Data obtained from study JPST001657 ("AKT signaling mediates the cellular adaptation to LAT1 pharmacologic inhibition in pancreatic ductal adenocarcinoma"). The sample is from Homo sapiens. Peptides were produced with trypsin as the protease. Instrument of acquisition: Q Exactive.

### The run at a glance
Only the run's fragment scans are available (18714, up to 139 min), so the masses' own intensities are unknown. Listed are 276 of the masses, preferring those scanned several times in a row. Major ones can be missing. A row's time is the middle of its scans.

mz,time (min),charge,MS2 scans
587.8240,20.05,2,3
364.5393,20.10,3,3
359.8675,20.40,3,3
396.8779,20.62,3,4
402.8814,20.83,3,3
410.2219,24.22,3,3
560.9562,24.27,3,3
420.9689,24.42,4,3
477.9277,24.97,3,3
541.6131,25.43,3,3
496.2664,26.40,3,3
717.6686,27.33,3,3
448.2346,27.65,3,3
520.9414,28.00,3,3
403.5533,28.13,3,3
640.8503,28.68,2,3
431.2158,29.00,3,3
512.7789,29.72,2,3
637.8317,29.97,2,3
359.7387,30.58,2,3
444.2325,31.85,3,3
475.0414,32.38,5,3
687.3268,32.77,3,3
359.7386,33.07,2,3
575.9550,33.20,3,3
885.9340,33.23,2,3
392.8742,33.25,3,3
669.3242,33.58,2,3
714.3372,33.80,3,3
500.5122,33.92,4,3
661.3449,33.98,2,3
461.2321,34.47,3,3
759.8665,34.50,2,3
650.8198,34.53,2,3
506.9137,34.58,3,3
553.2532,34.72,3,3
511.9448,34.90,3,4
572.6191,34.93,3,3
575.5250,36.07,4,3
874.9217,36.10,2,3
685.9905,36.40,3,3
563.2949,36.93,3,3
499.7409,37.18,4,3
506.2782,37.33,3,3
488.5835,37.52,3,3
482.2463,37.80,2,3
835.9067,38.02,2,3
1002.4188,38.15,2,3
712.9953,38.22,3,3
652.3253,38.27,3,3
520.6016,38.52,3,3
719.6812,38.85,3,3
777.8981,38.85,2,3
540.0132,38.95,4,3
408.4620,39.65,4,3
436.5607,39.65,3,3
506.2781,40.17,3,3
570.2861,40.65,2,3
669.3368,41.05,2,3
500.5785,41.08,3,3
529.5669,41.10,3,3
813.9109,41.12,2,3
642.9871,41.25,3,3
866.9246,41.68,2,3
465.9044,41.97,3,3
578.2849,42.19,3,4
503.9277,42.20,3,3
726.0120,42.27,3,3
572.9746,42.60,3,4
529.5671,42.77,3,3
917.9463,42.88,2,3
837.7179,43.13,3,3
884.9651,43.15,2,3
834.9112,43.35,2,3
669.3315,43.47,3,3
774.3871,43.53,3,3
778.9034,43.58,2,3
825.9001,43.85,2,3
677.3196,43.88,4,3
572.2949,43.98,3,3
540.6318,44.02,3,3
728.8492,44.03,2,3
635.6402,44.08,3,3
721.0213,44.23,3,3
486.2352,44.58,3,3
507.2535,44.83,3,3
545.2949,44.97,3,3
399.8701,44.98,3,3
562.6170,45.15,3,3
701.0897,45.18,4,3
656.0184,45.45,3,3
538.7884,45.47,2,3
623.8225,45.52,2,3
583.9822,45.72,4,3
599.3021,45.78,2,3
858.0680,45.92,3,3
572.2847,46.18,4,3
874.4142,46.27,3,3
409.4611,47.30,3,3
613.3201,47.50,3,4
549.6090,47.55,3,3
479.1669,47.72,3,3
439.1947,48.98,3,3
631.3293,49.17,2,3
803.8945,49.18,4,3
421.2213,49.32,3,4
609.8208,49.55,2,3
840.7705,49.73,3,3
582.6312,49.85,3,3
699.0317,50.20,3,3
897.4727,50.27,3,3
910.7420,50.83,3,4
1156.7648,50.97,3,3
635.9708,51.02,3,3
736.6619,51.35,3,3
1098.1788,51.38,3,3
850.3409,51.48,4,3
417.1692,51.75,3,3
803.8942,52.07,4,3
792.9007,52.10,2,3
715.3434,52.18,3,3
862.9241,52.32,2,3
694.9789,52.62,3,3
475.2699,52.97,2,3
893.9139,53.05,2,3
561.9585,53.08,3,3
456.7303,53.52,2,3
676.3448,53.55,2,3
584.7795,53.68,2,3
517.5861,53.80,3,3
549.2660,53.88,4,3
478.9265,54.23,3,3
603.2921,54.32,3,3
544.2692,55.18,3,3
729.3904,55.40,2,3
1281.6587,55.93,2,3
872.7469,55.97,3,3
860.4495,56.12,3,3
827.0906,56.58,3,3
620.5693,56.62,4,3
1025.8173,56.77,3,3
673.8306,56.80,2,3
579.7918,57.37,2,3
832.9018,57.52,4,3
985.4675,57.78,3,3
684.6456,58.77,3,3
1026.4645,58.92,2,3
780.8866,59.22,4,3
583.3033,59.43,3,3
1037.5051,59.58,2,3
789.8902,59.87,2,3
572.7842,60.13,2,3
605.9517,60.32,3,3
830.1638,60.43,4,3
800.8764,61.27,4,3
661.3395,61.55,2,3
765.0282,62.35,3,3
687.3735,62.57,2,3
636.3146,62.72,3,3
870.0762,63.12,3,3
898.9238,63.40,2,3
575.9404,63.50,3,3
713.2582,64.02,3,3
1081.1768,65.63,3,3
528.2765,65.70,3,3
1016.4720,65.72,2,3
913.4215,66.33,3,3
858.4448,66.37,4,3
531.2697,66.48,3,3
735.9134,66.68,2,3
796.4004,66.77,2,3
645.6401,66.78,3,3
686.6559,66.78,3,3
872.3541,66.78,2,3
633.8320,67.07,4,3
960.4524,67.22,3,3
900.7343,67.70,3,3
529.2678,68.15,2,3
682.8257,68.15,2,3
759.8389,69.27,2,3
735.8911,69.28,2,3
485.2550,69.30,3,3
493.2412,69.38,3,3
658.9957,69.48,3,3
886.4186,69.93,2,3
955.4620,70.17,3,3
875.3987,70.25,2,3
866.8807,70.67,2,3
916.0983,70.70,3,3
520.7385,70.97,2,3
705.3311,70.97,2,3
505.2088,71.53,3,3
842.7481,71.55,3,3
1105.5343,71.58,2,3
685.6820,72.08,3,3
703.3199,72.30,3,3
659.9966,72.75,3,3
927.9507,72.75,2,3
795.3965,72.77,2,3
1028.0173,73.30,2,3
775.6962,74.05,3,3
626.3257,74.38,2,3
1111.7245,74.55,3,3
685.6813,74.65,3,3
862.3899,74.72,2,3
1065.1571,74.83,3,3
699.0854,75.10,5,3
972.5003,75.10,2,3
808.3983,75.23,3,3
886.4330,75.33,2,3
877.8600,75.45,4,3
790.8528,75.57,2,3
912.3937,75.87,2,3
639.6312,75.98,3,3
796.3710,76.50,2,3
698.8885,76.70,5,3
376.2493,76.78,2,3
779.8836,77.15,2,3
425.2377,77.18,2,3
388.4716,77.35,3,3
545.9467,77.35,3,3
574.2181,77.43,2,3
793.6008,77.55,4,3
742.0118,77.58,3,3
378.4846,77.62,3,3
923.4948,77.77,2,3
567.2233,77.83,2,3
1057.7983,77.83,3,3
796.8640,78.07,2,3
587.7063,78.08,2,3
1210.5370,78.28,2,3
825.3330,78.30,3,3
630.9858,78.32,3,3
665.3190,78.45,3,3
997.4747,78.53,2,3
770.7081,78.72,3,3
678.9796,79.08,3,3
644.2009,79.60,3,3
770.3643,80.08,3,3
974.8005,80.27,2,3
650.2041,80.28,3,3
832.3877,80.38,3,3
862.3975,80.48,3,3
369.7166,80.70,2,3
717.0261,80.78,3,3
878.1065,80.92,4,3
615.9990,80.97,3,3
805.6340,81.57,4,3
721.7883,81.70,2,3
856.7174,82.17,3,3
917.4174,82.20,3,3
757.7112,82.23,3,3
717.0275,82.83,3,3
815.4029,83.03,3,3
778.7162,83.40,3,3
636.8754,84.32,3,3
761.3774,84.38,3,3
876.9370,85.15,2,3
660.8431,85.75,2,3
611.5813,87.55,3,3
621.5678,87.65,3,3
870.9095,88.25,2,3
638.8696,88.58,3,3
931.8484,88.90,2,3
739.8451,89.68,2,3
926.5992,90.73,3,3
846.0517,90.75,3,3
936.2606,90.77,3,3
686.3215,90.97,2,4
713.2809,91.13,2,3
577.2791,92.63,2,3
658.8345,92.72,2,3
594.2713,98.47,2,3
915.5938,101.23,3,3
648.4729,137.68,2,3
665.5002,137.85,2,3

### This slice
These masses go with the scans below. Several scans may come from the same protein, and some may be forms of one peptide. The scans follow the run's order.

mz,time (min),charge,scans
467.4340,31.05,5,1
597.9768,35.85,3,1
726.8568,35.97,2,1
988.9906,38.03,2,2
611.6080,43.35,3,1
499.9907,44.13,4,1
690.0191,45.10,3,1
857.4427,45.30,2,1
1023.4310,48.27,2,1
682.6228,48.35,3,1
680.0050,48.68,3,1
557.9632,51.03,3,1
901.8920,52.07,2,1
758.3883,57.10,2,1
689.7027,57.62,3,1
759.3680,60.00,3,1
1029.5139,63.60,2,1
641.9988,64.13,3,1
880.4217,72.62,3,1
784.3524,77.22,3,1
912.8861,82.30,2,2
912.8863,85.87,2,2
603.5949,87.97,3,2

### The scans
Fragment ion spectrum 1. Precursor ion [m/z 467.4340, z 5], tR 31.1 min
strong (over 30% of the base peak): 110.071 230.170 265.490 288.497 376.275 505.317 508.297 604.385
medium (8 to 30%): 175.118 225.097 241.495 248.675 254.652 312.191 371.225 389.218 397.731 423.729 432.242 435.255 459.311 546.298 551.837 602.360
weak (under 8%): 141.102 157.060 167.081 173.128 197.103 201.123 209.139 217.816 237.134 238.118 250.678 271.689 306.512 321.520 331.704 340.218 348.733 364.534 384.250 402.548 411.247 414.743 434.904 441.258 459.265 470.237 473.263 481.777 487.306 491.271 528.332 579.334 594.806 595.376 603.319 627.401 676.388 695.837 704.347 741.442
Annotation:
  376.275 y1+
  505.317 y2+
  604.385 y3+
  741.442 y4+
  371.225 y4++
  414.743 y5++
  271.689 b2++
  340.218 b3++
  397.731 b4++
  265.490 b4+++
  487.306 y2-H2O+
  331.704 b3-NH3++
  389.218 b4-NH3++
  432.242 b5-H3PO4++
  481.777 b6-H3PO4++
  546.298 b7-H3PO4++
  603.319 b8-H3PO4++
  704.347 b10-H3PO4++
  197.103 internal SH-CO
  209.139 internal HV-CO
  225.097 internal SH
  237.134 internal HV
  110.071 H immonium
  230.170 whole tag
Proposed peptide: (+229.16)-RRHDS(+79.97)VENSDSHVEK(+229.16)
Probability correct: 0.99
From: Ubiquitin carboxyl-terminal hydrolase 42 (USP42, Q9H9J4)

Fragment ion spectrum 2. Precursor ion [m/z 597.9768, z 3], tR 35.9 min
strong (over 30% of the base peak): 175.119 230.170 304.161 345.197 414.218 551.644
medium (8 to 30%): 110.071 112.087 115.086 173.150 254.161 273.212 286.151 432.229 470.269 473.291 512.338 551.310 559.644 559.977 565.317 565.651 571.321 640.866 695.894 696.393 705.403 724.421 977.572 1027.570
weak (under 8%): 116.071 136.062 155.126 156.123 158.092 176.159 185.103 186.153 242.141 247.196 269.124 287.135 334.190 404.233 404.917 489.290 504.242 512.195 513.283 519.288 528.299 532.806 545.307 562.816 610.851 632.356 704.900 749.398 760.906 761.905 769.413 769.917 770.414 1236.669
Annotation:
  175.119 y1+
  304.161 y2+
  1027.570 y7+
  640.866 y9++
  345.197 b1+
  512.195 b2+
  158.092 y1-NH3+
  286.151 y2-H2O+
  287.135 y2-NH3+
  632.356 y9-NH3++
  414.218 b2-H3PO4+
  334.190 b4-H3PO4++
  695.894 b9-H3PO4++
  565.317 parent-H3PO4+++
  254.161 internal PR
  512.338 internal PGK(+229.16)
  724.421 internal PGK(+229.16)PD
  112.087 R-NH3 immonium
  230.170 whole tag
  565.651 parent-H3PO4+++ isotope
  696.393 b9-H3PO4++ isotope
Proposed peptide: (+229.16)-DS(+79.97)PRPGK(+229.16)PDER
Probability correct: 0.99
From: RNA polymerase II subunit A C-terminal domain phosphatase (CTDP1, Q9Y5B0)

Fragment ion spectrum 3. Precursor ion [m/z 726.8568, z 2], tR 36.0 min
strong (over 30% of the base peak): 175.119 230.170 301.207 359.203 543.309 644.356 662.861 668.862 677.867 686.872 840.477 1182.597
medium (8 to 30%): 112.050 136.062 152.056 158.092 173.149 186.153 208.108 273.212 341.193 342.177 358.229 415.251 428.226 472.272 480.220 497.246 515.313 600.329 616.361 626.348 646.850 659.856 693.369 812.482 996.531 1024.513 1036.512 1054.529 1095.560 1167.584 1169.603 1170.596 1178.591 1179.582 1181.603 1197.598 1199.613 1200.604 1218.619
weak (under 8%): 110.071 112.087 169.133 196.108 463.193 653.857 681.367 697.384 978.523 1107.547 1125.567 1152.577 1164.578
Annotation:
  175.119 y1+
  359.203 y3+
  301.207 b1+
  358.229 b2+
  415.251 b3+
  472.272 b4+
  543.309 b5+
  644.356 b6+
  840.477 b8+
  158.092 y1-NH3+
  341.193 y3-H2O+
  342.177 y3-NH3+
  428.226 y4-H3PO4+
  1054.529 y12-H3PO4+
  626.348 b6-H2O+
  996.531 b10-H3PO4+
  273.212 a1+
  515.313 a5+
  616.361 a6+
  812.482 a8+
  677.867 parent-H3PO4++
  112.087 R-NH3 immonium
  230.170 whole tag
Proposed peptide: (+229.16)-AGGGATPVSS(+79.97)PSR
Probability correct: 0.98
From: Microtubule cross-linking factor 1 (MTCL1, Q9Y4B5)

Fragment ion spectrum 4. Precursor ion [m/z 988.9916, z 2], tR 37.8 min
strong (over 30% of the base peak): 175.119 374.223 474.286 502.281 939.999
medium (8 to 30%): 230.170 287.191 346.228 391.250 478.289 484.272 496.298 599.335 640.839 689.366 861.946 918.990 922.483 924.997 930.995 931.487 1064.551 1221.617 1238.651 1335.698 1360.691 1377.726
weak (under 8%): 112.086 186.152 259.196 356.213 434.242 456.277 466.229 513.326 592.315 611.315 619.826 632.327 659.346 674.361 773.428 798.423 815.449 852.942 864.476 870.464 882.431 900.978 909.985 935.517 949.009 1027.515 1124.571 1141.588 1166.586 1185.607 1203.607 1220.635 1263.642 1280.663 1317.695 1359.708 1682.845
Annotation:
  175.119 y1+
  287.191 b1+
  374.223 b2+
  502.281 b3+
  599.335 b4+
  864.476 b7+
  935.517 b8+
  1064.551 b9+
  513.326 y4-H3PO4+
  815.449 y7-H3PO4+
  592.315 y11-H3PO4++
  1280.663 y12-H3PO4+
  640.839 y12-H3PO4++
  1377.726 y13-H3PO4+
  689.366 y13-H3PO4++
  356.213 b2-H2O+
  484.272 b3-H2O+
  852.942 b15-H3PO4++
  259.196 a1+
  346.228 a2+
  474.286 a3+
  939.999 parent-H3PO4++
  434.242 internal PPPAA
  466.229 internal PPAAE
  112.086 R-NH3 immonium
  230.170 whole tag
Proposed peptide: (+229.16)-GSQPPPAAESQSS(+79.97)LRR
Probability correct: 0.70
Competing matches: (+229.16)-GSQPPPAAESQS(+79.97)SLRR [0.20]; (+229.16)-GSQPPPAAES(+79.97)QSSLRR [0.10]
From: Band 4.1-like protein 2 (EPB41L2, O43491)

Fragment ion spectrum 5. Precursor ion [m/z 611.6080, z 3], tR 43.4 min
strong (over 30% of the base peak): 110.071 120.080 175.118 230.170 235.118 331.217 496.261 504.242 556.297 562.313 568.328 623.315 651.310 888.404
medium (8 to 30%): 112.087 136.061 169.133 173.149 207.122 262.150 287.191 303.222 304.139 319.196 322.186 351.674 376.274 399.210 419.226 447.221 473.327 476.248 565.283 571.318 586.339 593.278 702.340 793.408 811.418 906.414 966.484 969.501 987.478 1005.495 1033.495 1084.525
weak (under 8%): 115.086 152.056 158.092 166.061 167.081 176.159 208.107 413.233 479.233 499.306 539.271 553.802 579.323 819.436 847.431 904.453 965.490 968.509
Annotation:
  175.118 y1+
  262.150 y2+
  399.210 y3+
  496.261 y4+
  287.191 b1+
  447.221 b2+
  504.242 b3+
  651.310 b4+
  847.431 b6+
  904.453 b7+
  1033.495 b8+
  158.092 y1-NH3+
  479.233 y4-NH3+
  565.283 y5-H3PO4+
  702.340 y6-H3PO4+
  351.674 y6-H3PO4++
  888.404 y8-H3PO4+
  987.478 y9-H3PO4+
  1084.525 y10-H3PO4+
  419.226 a2+
  476.248 a3+
  623.315 a4+
  819.436 a6+
  1005.495 a8+
  207.122 internal PH-CO
  235.118 internal PH
  110.071 H immonium
  112.087 R-NH3 immonium
  120.080 F immonium
  230.170 whole tag
Proposed peptide: (+229.16)-GC(+57.02)GFPVGEHS(+79.97)PHSR
Probability correct: 0.99
From: Microtubule cross-linking factor 1 (MTCL1, Q9Y4B5)

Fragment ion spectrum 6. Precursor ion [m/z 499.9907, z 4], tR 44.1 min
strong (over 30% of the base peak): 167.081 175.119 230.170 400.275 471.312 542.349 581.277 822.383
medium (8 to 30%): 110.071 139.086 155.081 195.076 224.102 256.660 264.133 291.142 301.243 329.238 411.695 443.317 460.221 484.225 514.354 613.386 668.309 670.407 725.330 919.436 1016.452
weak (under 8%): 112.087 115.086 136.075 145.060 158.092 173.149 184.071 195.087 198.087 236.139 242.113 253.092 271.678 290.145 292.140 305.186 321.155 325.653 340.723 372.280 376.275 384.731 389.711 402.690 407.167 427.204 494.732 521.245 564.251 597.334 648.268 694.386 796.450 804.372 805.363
Annotation:
  175.119 y1+
  290.145 y2+
  427.204 y3+
  484.225 y4+
  581.277 y5+
  291.142 y5++
  668.309 y6+
  725.330 y7+
  822.383 y8+
  411.695 y8++
  919.436 y9+
  460.221 y9++
  329.238 b1+
  400.275 b2+
  471.312 b3+
  542.349 b4+
  613.386 b5+
  670.407 b6+
  158.092 y1-NH3+
  564.251 y5-NH3+
  325.653 y6-H2O++
  804.372 y8-H2O+
  805.363 y8-NH3+
  402.690 y8-H2O++
  494.732 y10-H3PO4++
  796.450 b8-H2O+
  301.243 a1+
  372.280 a2+
  443.317 a3+
  514.354 a4+
  145.060 internal GS
  155.081 internal GP
  195.087 internal GH
  224.102 internal SGP-H2O
  242.113 internal SGP
  253.092 internal HD
  292.140 internal PGH
  407.167 internal PGHD
  110.071 H immonium
  112.087 R-NH3 immonium
  230.170 whole tag
Proposed peptide: (+229.16)-VAAAAGSGPS(+79.97)PPGSPGHDR
Probability correct: 0.95
From: Phosphatidylinositol 4-kinase type 2-alpha (PI4K2A, Q9BTU6)

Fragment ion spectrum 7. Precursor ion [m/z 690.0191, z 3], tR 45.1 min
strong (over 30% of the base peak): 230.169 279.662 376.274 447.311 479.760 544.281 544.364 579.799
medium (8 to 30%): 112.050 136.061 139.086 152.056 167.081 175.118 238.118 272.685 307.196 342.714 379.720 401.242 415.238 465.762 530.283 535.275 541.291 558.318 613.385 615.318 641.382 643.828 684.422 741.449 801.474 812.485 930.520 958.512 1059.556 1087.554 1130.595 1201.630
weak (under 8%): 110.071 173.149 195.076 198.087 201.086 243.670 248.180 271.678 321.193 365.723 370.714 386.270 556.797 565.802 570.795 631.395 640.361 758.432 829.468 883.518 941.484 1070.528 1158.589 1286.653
Annotation:
  376.274 y1+
  447.311 y2+
  544.364 y3+
  272.685 y3++
  386.270 b1+
  558.318 b3+
  279.662 b3++
  758.432 b5+
  379.720 b5++
  829.468 b6+
  415.238 b6++
  958.512 b7+
  479.760 b7++
  1087.554 b8+
  544.281 b8++
  1158.589 b9+
  579.799 b9++
  615.318 b10++
  1286.653 b11+
  643.828 b11++
  613.385 y4-H3PO4+
  307.196 y4-H3PO4++
  684.422 y5-H3PO4+
  342.714 y5-H3PO4++
  741.449 y6-H3PO4+
  812.485 y7-H3PO4+
  883.518 y8-H3PO4+
  541.291 b3-NH3+
  640.361 b4-NH3+
  370.714 b5-H2O++
  941.484 b7-NH3+
  1070.528 b8-NH3+
  535.275 b8-H2O++
  570.795 b9-H2O++
  801.474 a6+
  930.520 a7+
  1059.556 a8+
  1130.595 a9+
  201.086 internal AE
  230.169 whole tag
Proposed peptide: (+229.16)-RGDVTAEEAAGAS(+79.97)PAK(+229.16)
Probability correct: 0.99
From: MARCKS-related protein (MARCKSL1, P49006)

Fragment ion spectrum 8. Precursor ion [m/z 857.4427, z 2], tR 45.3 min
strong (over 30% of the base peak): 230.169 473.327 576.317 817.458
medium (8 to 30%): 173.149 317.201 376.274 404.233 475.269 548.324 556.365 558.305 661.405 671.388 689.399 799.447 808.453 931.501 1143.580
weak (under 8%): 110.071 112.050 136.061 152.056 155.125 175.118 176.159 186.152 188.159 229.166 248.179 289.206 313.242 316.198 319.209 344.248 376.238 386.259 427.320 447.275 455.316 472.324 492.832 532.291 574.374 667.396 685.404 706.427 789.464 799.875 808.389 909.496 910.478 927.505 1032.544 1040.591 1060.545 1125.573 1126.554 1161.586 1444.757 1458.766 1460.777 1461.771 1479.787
Annotation:
  376.274 y1+
  473.327 y2+
  317.201 b1+
  404.233 b2+
  475.269 b3+
  576.317 b4+
  689.399 b5+
  817.458 b6+
  931.501 b7+
  1060.545 b8+
  455.316 y2-H2O+
  556.365 y3-H3PO4+
  685.404 y4-H3PO4+
  927.505 y6-H3PO4+
  1040.591 y7-H3PO4+
  558.305 b4-H2O+
  671.388 b5-H2O+
  799.447 b6-H2O+
  1143.580 b9-H3PO4+
  289.206 a1+
  376.238 a2+
  447.275 a3+
  548.324 a4+
  661.405 a5+
  789.464 a6+
  1032.544 a8+
  808.453 parent-H3PO4++
  230.169 whole tag
Proposed peptide: (+229.16)-SSATIQNET(+79.97)PK(+229.16)
Probability correct: 0.99
From: Protein FAM76B (FAM76B, Q5HYJ3)

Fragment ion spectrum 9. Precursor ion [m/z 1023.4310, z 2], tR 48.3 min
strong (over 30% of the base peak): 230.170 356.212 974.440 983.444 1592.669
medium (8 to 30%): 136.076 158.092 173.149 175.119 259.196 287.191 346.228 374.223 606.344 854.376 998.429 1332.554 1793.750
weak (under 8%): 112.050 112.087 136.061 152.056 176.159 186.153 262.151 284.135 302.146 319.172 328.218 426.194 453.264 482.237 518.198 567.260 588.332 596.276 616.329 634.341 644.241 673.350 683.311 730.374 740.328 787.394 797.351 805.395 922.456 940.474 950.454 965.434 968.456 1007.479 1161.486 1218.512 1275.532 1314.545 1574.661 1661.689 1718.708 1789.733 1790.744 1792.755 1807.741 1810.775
Annotation:
  175.119 y1+
  262.151 y2+
  319.172 y3+
  482.237 y4+
  596.276 y6+
  683.311 y7+
  740.328 y8+
  797.351 y9+
  854.376 y10+
  998.429 y12+
  1161.486 y13+
  1218.512 y14+
  1275.532 y15+
  1332.554 y16+
  1592.669 y18+
  287.191 b1+
  158.092 y1-NH3+
  302.146 y3-NH3+
  1314.545 y16-H2O+
  1574.661 y18-H2O+
  1661.689 y19-H3PO4+
  356.212 b2-H3PO4+
  453.264 b3-H3PO4+
  616.329 b4-H3PO4+
  673.350 b5-H3PO4+
  730.374 b6-H3PO4+
  787.394 b7-H3PO4+
  950.454 b8-H3PO4+
  1007.479 b9-H3PO4+
  259.196 a1+
  426.194 a2+
  974.440 parent-H3PO4++
  112.087 R-NH3 immonium
  136.076 Y immonium
  230.170 whole tag
Proposed peptide: (+229.16)-GS(+79.97)PYGGGYGSGGGSGGYGSR
Probability correct: 0.99
From: Heterogeneous nuclear ribonucleoprotein A3 (HNRNPA3, P51991)

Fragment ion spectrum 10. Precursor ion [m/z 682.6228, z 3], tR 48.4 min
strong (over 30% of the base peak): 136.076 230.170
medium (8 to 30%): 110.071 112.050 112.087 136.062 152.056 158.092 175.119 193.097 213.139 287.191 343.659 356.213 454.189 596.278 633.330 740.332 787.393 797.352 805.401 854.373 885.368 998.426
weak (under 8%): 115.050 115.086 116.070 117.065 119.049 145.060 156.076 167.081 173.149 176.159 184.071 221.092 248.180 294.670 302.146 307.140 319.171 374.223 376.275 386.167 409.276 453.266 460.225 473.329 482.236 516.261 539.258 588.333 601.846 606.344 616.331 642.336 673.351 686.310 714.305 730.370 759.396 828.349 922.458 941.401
Same neutral mass as scan 9, at another charge and at about the same time. Shared peaks include scan 9's y1+, y3+, y4+, y6+, y8+, y9+, y10+ and y12+.
Annotation:
  175.119 y1+
  319.171 y3+
  482.236 y4+
  539.258 y5+
  596.278 y6+
  740.332 y8+
  797.352 y9+
  854.373 y10+
  941.401 y11+
  998.426 y12+
  287.191 b1+
  454.189 b2+
  714.305 b4+
  828.349 b6+
  885.368 b7+
  158.092 y1-NH3+
  302.146 y3-NH3+
  356.213 b2-H3PO4+
  453.266 b3-H3PO4+
  616.331 b4-H3PO4+
  673.351 b5-H3PO4+
  730.370 b6-H3PO4+
  787.393 b7-H3PO4+
  686.310 a4+
  115.050 internal GG
  117.065 internal GS-CO
  145.060 internal GS
  193.097 internal YG-CO
  221.092 internal YG
  112.087 R-NH3 immonium
  136.076 Y immonium
  230.170 whole tag
Proposed peptide: (+229.16)-GS(+79.97)PYGGGYGSGGGSGGYGSR
Probability correct: 0.99
From: Heterogeneous nuclear ribonucleoprotein A3 (HNRNPA3, P51991)

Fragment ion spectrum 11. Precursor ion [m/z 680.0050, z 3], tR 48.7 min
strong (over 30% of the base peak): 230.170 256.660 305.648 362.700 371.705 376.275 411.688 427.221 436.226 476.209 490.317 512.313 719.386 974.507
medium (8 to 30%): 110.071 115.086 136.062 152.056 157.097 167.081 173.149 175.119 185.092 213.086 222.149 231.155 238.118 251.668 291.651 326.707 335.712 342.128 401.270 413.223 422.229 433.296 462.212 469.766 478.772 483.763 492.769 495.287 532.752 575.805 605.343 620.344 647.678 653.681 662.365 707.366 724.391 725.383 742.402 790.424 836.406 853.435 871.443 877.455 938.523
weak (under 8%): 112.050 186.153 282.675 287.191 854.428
Annotation:
  376.275 y1+
  433.296 y2+
  490.317 y3+
  605.343 y4+
  662.365 y5+
  719.386 y6+
  790.424 y7+
  877.455 y8+
  974.507 y9+
  287.191 b1+
  222.149 b2++
  305.648 b3++
  411.688 b5++
  476.209 b6++
  532.752 b7++
  512.313 b3-H3PO4+
  256.660 b3-H3PO4++
  724.391 b5-H3PO4+
  362.700 b5-H3PO4++
  853.435 b6-H3PO4+
  427.221 b6-H3PO4++
  483.763 b7-H3PO4++
  575.805 b9-H3PO4++
  157.097 internal PS-CO
  167.081 internal PS-H2O
  185.092 internal PS
  213.086 internal PD
  342.128 internal PDE
  230.170 whole tag
Proposed peptide: (+229.16)-GRS(+79.97)PDELPSAGGDGGK(+229.16)
Probability correct: 0.99
From: Protein diaphanous homolog 1 (DIAPH1, O60610)

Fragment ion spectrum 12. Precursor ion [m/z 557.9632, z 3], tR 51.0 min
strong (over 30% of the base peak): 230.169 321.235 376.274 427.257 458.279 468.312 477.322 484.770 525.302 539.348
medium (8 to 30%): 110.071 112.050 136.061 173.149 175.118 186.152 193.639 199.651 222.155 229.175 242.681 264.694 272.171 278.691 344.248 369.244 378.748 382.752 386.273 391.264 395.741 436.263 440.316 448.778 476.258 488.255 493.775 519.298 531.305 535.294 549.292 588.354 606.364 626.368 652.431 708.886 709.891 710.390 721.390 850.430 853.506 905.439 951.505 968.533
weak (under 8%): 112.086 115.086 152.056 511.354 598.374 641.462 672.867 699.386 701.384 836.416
Annotation:
  376.274 y1+
  477.322 y2+
  606.364 y3+
  721.390 y4+
  836.416 y5+
  386.273 b1+
  193.639 b1++
  278.691 b3++
  588.354 y3-H2O+
  905.439 y6-H3PO4+
  468.312 b2-NH3+
  539.348 b3-NH3+
  652.431 b4-NH3+
  853.506 b6-H3PO4+
  427.257 b6-H3PO4++
  968.533 b7-H3PO4+
  484.770 b7-H3PO4++
  549.292 b8-H3PO4++
  525.302 parent-H3PO4+++
  112.086 R-NH3 immonium
  230.169 whole tag
Proposed peptide: (+229.16)-RVALS(+79.97)DDETK(+229.16)
Probability correct: 0.99
From: DNA polymerase delta subunit 3 (POLD3, Q15054)

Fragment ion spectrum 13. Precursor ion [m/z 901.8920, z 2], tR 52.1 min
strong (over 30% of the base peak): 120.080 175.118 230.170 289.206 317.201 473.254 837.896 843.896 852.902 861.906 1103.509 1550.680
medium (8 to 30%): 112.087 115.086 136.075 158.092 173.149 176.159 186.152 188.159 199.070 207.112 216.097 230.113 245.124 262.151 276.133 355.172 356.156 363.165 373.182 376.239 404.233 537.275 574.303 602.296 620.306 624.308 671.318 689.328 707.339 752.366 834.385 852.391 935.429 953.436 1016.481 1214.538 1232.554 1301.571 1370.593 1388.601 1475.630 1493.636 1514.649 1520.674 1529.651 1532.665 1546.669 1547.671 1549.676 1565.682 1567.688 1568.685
Annotation:
  175.118 y1+
  262.151 y2+
  537.275 y4+
  624.308 y5+
  752.366 y6+
  1016.481 y8+
  1103.509 y9+
  1232.554 y10+
  317.201 b1+
  404.233 b2+
  158.092 y1-NH3+
  245.124 y2-NH3+
  373.182 y3-NH3+
  1214.538 y10-H2O+
  1301.571 y11-H3PO4+
  1388.601 y12-H3PO4+
  473.254 b3-H3PO4+
  602.296 b4-H3PO4+
  689.328 b5-H3PO4+
  852.391 b6-H3PO4+
  953.436 b7-H3PO4+
  289.206 a1+
  376.239 a2+
  852.902 parent-H3PO4++
  216.097 internal QS
  230.113 internal TQ
  276.133 internal FQ
  363.165 internal QSF
  112.087 R-NH3 immonium
  120.080 F immonium
  136.075 Y immonium
  230.170 whole tag
Proposed peptide: (+229.16)-SSS(+79.97)ESYTQSFQSR
Probability correct: 0.90
Competing matches: (+229.16)-SSSES(+79.97)YTQSFQSR [0.05]
From: Phosphatidylinositol 4-kinase type 2-alpha (PI4K2A, Q9BTU6)

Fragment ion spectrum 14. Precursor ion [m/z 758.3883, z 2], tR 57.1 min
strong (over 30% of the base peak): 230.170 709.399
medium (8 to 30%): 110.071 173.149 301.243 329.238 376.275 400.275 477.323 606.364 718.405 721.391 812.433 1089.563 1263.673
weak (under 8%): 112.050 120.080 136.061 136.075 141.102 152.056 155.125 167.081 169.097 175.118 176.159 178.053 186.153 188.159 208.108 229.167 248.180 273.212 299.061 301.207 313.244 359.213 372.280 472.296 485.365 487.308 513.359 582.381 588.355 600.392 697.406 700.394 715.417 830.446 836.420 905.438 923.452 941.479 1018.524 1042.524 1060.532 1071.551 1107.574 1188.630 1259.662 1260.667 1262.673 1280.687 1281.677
Against scan 12, the neutral mass is about 156.11 Da lighter. Recurring here: scan 12's y1+, y2+, y3+, y4+ and y5+.
Annotation:
  376.275 y1+
  477.323 y2+
  606.364 y3+
  721.391 y4+
  836.420 y5+
  329.238 b1+
  400.275 b2+
  513.359 b3+
  588.355 y3-H2O+
  905.438 y6-H3PO4+
  1018.524 y7-H3PO4+
  1089.563 y8-H3PO4+
  582.381 b4-H3PO4+
  697.406 b5-H3PO4+
  812.433 b6-H3PO4+
  941.479 b7-H3PO4+
  1042.524 b8-H3PO4+
  301.243 a1+
  372.280 a2+
  485.365 a3+
  709.399 parent-H3PO4++
  230.170 whole tag
Proposed peptide: (+229.16)-VALS(+79.97)DDETK(+229.16)
Probability correct: 0.99
From: DNA polymerase delta subunit 3 (POLD3, Q15054)

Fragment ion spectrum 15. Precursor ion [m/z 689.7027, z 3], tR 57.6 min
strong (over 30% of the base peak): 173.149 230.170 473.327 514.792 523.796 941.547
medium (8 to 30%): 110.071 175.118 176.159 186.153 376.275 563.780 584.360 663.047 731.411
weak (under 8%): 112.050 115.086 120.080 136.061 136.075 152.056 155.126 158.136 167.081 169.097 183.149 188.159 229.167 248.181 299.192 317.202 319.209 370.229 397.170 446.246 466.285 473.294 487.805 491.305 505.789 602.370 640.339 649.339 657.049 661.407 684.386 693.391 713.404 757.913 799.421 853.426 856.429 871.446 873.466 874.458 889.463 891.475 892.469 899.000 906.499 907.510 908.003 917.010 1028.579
Annotation:
  376.275 y1+
  473.327 y2+
  602.370 y3+
  731.411 y4+
  941.547 y6+
  397.170 b1+
  563.780 b5++
  584.360 y3-H2O+
  713.404 y4-H2O+
  1028.579 b5-H3PO4+
  514.792 b5-H3PO4++
  684.386 b8-H3PO4++
  657.049 parent-H3PO4+++
  230.170 whole tag
Proposed peptide: (+229.16)-S(+79.97)EQK(+229.16)DPLEEPK(+229.16)
Probability correct: 0.99
From: Ubiquitin carboxyl-terminal hydrolase 42 (USP42, Q9H9J4)

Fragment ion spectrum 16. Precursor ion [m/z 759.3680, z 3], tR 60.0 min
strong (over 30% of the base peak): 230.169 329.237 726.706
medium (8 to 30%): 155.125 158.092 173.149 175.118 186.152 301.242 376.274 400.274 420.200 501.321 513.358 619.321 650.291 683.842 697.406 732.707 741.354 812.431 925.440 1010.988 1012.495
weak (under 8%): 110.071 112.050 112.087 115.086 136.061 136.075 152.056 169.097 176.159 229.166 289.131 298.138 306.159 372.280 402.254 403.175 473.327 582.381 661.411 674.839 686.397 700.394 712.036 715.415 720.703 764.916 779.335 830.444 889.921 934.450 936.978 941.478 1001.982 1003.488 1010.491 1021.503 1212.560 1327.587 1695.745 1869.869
Relative to scan 14, the neutral mass is about 760.32 Da heavier. The peaks in common include that scan's b1+, b2+ and b3+.
Annotation:
  175.118 y1+
  306.159 y2+
  420.200 y3+
  650.291 y5+
  779.335 y6+
  619.321 y8++
  683.842 y9++
  741.354 y10++
  329.237 b1+
  400.274 b2+
  513.358 b3+
  158.092 y1-NH3+
  289.131 y2-NH3+
  403.175 y3-NH3+
  674.839 y9-H2O++
  889.921 y13-H3PO4++
  925.440 y14-H3PO4++
  582.381 b4-H3PO4+
  697.406 b5-H3PO4+
  812.431 b6-H3PO4+
  941.478 b7-H3PO4+
  700.394 b9-H3PO4++
  764.916 b10-H3PO4++
  936.978 b13-H3PO4++
  301.242 a1+
  372.280 a2+
  726.706 parent-H3PO4+++
  112.087 R-NH3 immonium
  230.169 whole tag
Proposed peptide: (+229.16)-VALS(+79.97)DDETK(+229.16)ETENMR
Probability correct: 0.99
From: DNA polymerase delta subunit 3 (POLD3, Q15054)

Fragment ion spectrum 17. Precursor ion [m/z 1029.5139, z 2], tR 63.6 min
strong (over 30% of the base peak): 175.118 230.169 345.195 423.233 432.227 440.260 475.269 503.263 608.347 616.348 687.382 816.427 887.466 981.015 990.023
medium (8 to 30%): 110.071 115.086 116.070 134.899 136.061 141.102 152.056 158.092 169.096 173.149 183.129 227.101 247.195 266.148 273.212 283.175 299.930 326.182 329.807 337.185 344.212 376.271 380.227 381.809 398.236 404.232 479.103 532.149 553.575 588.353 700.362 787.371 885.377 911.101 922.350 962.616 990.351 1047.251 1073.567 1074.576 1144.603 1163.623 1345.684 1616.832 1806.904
Annotation:
  175.118 y1+
  440.260 y4+
  608.347 y6+
  345.195 b1+
  432.227 b2+
  503.263 b3+
  616.348 b4+
  687.382 b5+
  816.427 b6+
  887.466 b7+
  158.092 y1-NH3+
  326.182 y3-NH3+
  423.233 y4-NH3+
  1073.567 y11-H3PO4+
  1144.603 y12-H3PO4+
  404.232 a2+
  475.269 a3+
  588.353 a4+
  141.102 internal AP-CO
  169.096 internal AP
  227.101 internal PE
  266.148 internal PAP
  337.185 internal APPA
  230.169 whole tag
  1074.576 y11-H3PO4+ isotope
Proposed peptide: (+229.16)-DSALAEAPEGLS(+79.97)PAPPAR
Probability correct: 0.99
From: Ubiquitin carboxyl-terminal hydrolase 42 (USP42, Q9H9J4)

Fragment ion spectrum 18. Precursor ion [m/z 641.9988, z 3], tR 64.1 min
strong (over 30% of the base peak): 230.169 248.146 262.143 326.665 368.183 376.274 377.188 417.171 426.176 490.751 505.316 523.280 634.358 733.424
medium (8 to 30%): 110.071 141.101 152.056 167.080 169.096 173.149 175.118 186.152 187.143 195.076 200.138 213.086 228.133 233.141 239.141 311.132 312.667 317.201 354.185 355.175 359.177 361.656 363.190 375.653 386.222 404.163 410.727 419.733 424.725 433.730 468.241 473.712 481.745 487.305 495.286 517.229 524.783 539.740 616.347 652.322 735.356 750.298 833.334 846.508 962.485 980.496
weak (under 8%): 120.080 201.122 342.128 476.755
Annotation:
  376.274 y1+
  505.316 y2+
  634.358 y3+
  733.424 y4+
  846.508 y5+
  317.201 b1+
  311.132 b3++
  750.298 b4+
  375.653 b4++
  426.176 b5++
  539.740 b7++
  487.305 y2-H2O+
  616.347 y3-H2O+
  386.222 b2-H3PO4+
  523.280 b3-H3PO4+
  262.143 b3-H3PO4++
  652.322 b4-H3PO4+
  326.665 b4-H3PO4++
  833.334 b5-H2O+
  377.188 b5-H3PO4++
  417.171 b5-H2O++
  433.730 b6-H3PO4++
  473.712 b6-H2O++
  980.496 b7-H3PO4+
  490.751 b7-H3PO4++
  962.485 parent++
  200.138 internal LN-CO
  228.133 internal LN
  110.071 H immonium
  230.169 whole tag
Proposed peptide: (+229.16)-SS(+79.97)HETLNIVEEK(+229.16)
Probability correct: 0.90
Competing matches: (+229.16)-S(+79.97)SHETLNIVEEK(+229.16) [0.05]
From: Band 4.1-like protein 2 (EPB41L2, O43491)

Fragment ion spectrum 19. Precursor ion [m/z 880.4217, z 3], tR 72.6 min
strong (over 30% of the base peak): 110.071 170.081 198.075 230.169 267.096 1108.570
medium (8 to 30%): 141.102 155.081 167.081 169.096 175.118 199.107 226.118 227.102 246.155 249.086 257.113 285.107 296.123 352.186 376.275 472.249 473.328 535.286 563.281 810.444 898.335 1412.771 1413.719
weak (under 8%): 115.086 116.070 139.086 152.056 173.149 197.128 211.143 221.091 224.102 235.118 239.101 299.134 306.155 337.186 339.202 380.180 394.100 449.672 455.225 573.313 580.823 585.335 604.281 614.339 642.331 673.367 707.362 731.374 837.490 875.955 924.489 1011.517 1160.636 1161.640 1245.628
Annotation: -
Proposed peptide: not identified

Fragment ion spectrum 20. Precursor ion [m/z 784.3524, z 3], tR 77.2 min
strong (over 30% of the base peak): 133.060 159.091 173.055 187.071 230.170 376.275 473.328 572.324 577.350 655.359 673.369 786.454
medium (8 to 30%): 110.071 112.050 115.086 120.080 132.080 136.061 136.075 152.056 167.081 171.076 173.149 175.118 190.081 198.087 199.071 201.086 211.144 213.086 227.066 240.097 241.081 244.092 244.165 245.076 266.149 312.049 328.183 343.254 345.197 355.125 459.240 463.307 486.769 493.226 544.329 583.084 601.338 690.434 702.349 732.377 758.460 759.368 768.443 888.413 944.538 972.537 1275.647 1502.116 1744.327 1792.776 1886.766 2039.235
Annotation:
  133.060 y1+
  190.081 y2+
  345.197 b1+
  459.240 b2+
  572.324 b3+
  673.369 b4+
  786.454 b5+
  972.537 b6+
  1275.647 b9+
  173.055 y2-NH3+
  655.359 b4-H2O+
  768.443 b5-H2O+
  544.329 a3+
  758.460 a5+
  944.538 a6+
  244.092 internal GEG
  159.091 W immonium
  230.170 whole tag
Proposed peptide: (+229.16)-DNLTLWTSDQQDEEAGEGN
Probability correct: 0.99
From: 14-3-3 protein eta (YWHAH, Q04917)

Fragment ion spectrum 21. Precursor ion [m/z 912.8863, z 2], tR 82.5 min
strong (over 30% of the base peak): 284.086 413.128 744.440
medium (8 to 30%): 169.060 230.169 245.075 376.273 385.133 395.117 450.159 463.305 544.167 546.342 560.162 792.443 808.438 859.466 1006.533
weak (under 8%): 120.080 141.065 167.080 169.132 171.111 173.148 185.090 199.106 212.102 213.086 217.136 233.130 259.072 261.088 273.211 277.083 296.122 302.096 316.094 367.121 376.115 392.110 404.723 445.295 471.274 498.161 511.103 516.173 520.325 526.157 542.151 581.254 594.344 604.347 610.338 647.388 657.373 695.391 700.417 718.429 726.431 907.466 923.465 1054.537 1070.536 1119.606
Annotation:
  376.273 y1+
  463.305 y2+
  594.344 y3+
  695.391 y4+
  792.443 y5+
  907.466 y6+
  1054.537 y7+
  511.103 b4+
  445.295 y2-H2O+
  169.060 b2-H3PO4+
  284.086 b3-H3PO4+
  413.128 b4-H3PO4+
  560.162 b5-H3PO4+
  171.111 internal PT-CO
  185.090 internal DP-CO
  199.106 internal PT
  213.086 internal DP
  245.075 internal DE
  259.072 internal EM(+15.99)-H2O
  277.083 internal EM(+15.99)
  302.096 internal GDE
  392.110 internal DEM(+15.99)
  120.080 F immonium
  230.169 whole tag
Proposed peptide: (+42.01)-S(+79.97)GDEM(+15.99)IFDPTMSK(+229.16)
Probability correct: 0.70
Competing matches: (+42.01)-S(+79.97)GDEMIFDPTM(+15.99)SK(+229.16) [0.30]
From: Eukaryotic translation initiation factor 2 subunit 2 (EIF2S2, P20042)

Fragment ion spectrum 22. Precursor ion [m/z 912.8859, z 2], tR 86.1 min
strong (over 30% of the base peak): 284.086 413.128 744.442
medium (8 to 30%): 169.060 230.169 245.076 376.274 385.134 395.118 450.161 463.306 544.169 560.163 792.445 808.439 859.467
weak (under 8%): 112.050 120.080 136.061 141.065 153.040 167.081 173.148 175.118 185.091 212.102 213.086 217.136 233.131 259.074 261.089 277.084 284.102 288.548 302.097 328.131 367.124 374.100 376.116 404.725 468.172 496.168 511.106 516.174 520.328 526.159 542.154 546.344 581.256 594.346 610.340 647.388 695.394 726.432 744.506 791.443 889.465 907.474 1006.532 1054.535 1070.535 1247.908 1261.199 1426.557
Annotation:
  376.274 y1+
  463.306 y2+
  594.346 y3+
  695.394 y4+
  792.445 y5+
  907.474 y6+
  1054.535 y7+
  511.106 b4+
  889.465 y6-H2O+
  169.060 b2-H3PO4+
  284.086 b3-H3PO4+
  413.128 b4-H3PO4+
  560.163 b5-H3PO4+
  185.091 internal DP-CO
  213.086 internal DP
  245.076 internal DE
  259.074 internal EM(+15.99)-H2O
  277.084 internal EM(+15.99)
  302.097 internal GDE
  120.080 F immonium
  230.169 whole tag
Proposed peptide: (+42.01)-S(+79.97)GDEM(+15.99)IFDPTMSK(+229.16)
Probability correct: 0.99
From: Eukaryotic translation initiation factor 2 subunit 2 (EIF2S2, P20042)

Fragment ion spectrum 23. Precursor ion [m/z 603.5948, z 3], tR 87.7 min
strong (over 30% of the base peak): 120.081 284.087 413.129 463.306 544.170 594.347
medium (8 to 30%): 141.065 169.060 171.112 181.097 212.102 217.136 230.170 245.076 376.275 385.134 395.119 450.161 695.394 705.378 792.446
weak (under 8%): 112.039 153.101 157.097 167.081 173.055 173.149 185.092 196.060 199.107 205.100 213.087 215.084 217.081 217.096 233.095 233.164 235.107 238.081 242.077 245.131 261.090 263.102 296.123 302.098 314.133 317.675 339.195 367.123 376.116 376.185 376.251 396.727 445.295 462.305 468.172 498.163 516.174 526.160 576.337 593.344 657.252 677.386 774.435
Compared with scan 22, the neutral mass is about 15.99 Da lighter. The peaks in common include that scan's y1+, y2+, y3+, y4+ and y5+.
Annotation:
  376.275 y1+
  463.306 y2+
  594.347 y3+
  695.394 y4+
  792.446 y5+
  396.727 y5++
  445.295 y2-H2O+
  576.337 y3-H2O+
  677.386 y4-H2O+
  339.195 y4-H2O++
  774.435 y5-H2O+
  169.060 b2-H3PO4+
  284.087 b3-H3PO4+
  413.129 b4-H3PO4+
  544.170 b5-H3PO4+
  657.252 b6-H3PO4+
  171.112 internal PT-CO
  173.055 internal GD
  181.097 internal PT-H2O
  185.092 internal DP-CO
  199.107 internal PT
  205.100 internal TM-CO
  213.087 internal DP
  215.084 internal TM-H2O
  217.081 internal DE-CO
  217.136 internal MI-CO
  233.095 internal TM
  235.107 internal FD-CO
  245.076 internal DE
  245.131 internal MI
  261.090 internal EM
  263.102 internal FD
  296.123 internal DPT-H2O
  302.098 internal GDE
  314.133 internal DPT
  376.116 internal DEM
  376.185 internal IFD
  120.081 F immonium
  230.170 whole tag
Proposed peptide: (+42.01)-S(+79.97)GDEMIFDPTMSK(+229.16)
Probability correct: 0.99
From: Eukaryotic translation initiation factor 2 subunit 2 (EIF2S2, P20042)

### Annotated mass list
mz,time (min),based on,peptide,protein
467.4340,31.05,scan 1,(+229.16)-RRHDS(+79.97)VENSDSHVEK(+229.16),USP42
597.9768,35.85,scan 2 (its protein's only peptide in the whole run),(+229.16)-DS(+79.97)PRPGK(+229.16)PDER,CTDP1 (rests on one peptide)
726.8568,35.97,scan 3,(+229.16)-AGGGATPVSS(+79.97)PSR,MTCL1
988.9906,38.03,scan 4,(+229.16)-GSQPPPAAESQSS(+79.97)LRR (site uncertain),EPB41L2
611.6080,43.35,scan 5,(+229.16)-GC(+57.02)GFPVGEHS(+79.97)PHSR,MTCL1
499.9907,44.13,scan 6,(+229.16)-VAAAAGSGPS(+79.97)PPGSPGHDR,PI4K2A
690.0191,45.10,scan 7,(+229.16)-RGDVTAEEAAGAS(+79.97)PAK(+229.16),MARCKSL1
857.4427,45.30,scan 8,(+229.16)-SSATIQNET(+79.97)PK(+229.16),FAM76B
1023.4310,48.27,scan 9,(+229.16)-GS(+79.97)PYGGGYGSGGGSGGYGSR,HNRNPA3
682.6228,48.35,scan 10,(+229.16)-GS(+79.97)PYGGGYGSGGGSGGYGSR,HNRNPA3
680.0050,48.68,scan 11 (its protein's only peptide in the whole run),(+229.16)-GRS(+79.97)PDELPSAGGDGGK(+229.16),DIAPH1 (rests on one peptide)
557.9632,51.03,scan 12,(+229.16)-RVALS(+79.97)DDETK(+229.16),POLD3
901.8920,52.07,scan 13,(+229.16)-SSS(+79.97)ESYTQSFQSR (site uncertain),PI4K2A
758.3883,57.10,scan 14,(+229.16)-VALS(+79.97)DDETK(+229.16),POLD3
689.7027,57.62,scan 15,(+229.16)-S(+79.97)EQK(+229.16)DPLEEPK(+229.16),USP42
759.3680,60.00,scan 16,(+229.16)-VALS(+79.97)DDETK(+229.16)ETENMR,POLD3
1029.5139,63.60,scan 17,(+229.16)-DSALAEAPEGLS(+79.97)PAPPAR,USP42
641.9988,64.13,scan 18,(+229.16)-SS(+79.97)HETLNIVEEK(+229.16) (site uncertain),EPB41L2
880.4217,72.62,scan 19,unlabelled,-
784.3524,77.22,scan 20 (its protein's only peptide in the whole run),(+229.16)-DNLTLWTSDQQDEEAGEGN,YWHAH (rests on one peptide)
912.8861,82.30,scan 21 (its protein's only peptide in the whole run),(+42.01)-S(+79.97)GDEM(+15.99)IFDPTMSK(+229.16) (site uncertain),EIF2S2 (rests on one peptide)
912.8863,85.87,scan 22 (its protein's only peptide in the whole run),(+42.01)-S(+79.97)GDEM(+15.99)IFDPTMSK(+229.16),EIF2S2 (rests on one peptide)
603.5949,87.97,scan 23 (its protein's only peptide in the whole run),(+42.01)-S(+79.97)GDEMIFDPTMSK(+229.16),EIF2S2 (rests on one peptide)

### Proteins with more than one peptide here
- Scans 1, 15 and 17: 3 peptides of Ubiquitin carboxyl-terminal hydrolase 42 (USP42, Q9H9J4). These scans cover residues 845-862, 1162-1176 and 1181-1191 of its 1324 residues.
- Scans 3 and 5: 2 peptides of Microtubule cross-linking factor 1 (MTCL1, Q9Y4B5). These scans cover residues 1097-1110 and 1670-1682 of its 1905 residues.
- Scans 4 and 18: 2 peptides of Band 4.1-like protein 2 (EPB41L2, O43491). These scans cover residues 46-61 and 682-693 of its 1005 residues.
- Scans 6 and 13: 2 peptides of Phosphatidylinositol 4-kinase type 2-alpha (PI4K2A, Q9BTU6). These scans cover residues 38-56 and 460-472 of its 479 residues.
- Scans 12, 14 and 16: 3 peptides of DNA polymerase delta subunit 3 (POLD3, Q15054). These scans cover residues 303-318 of its 466 residues.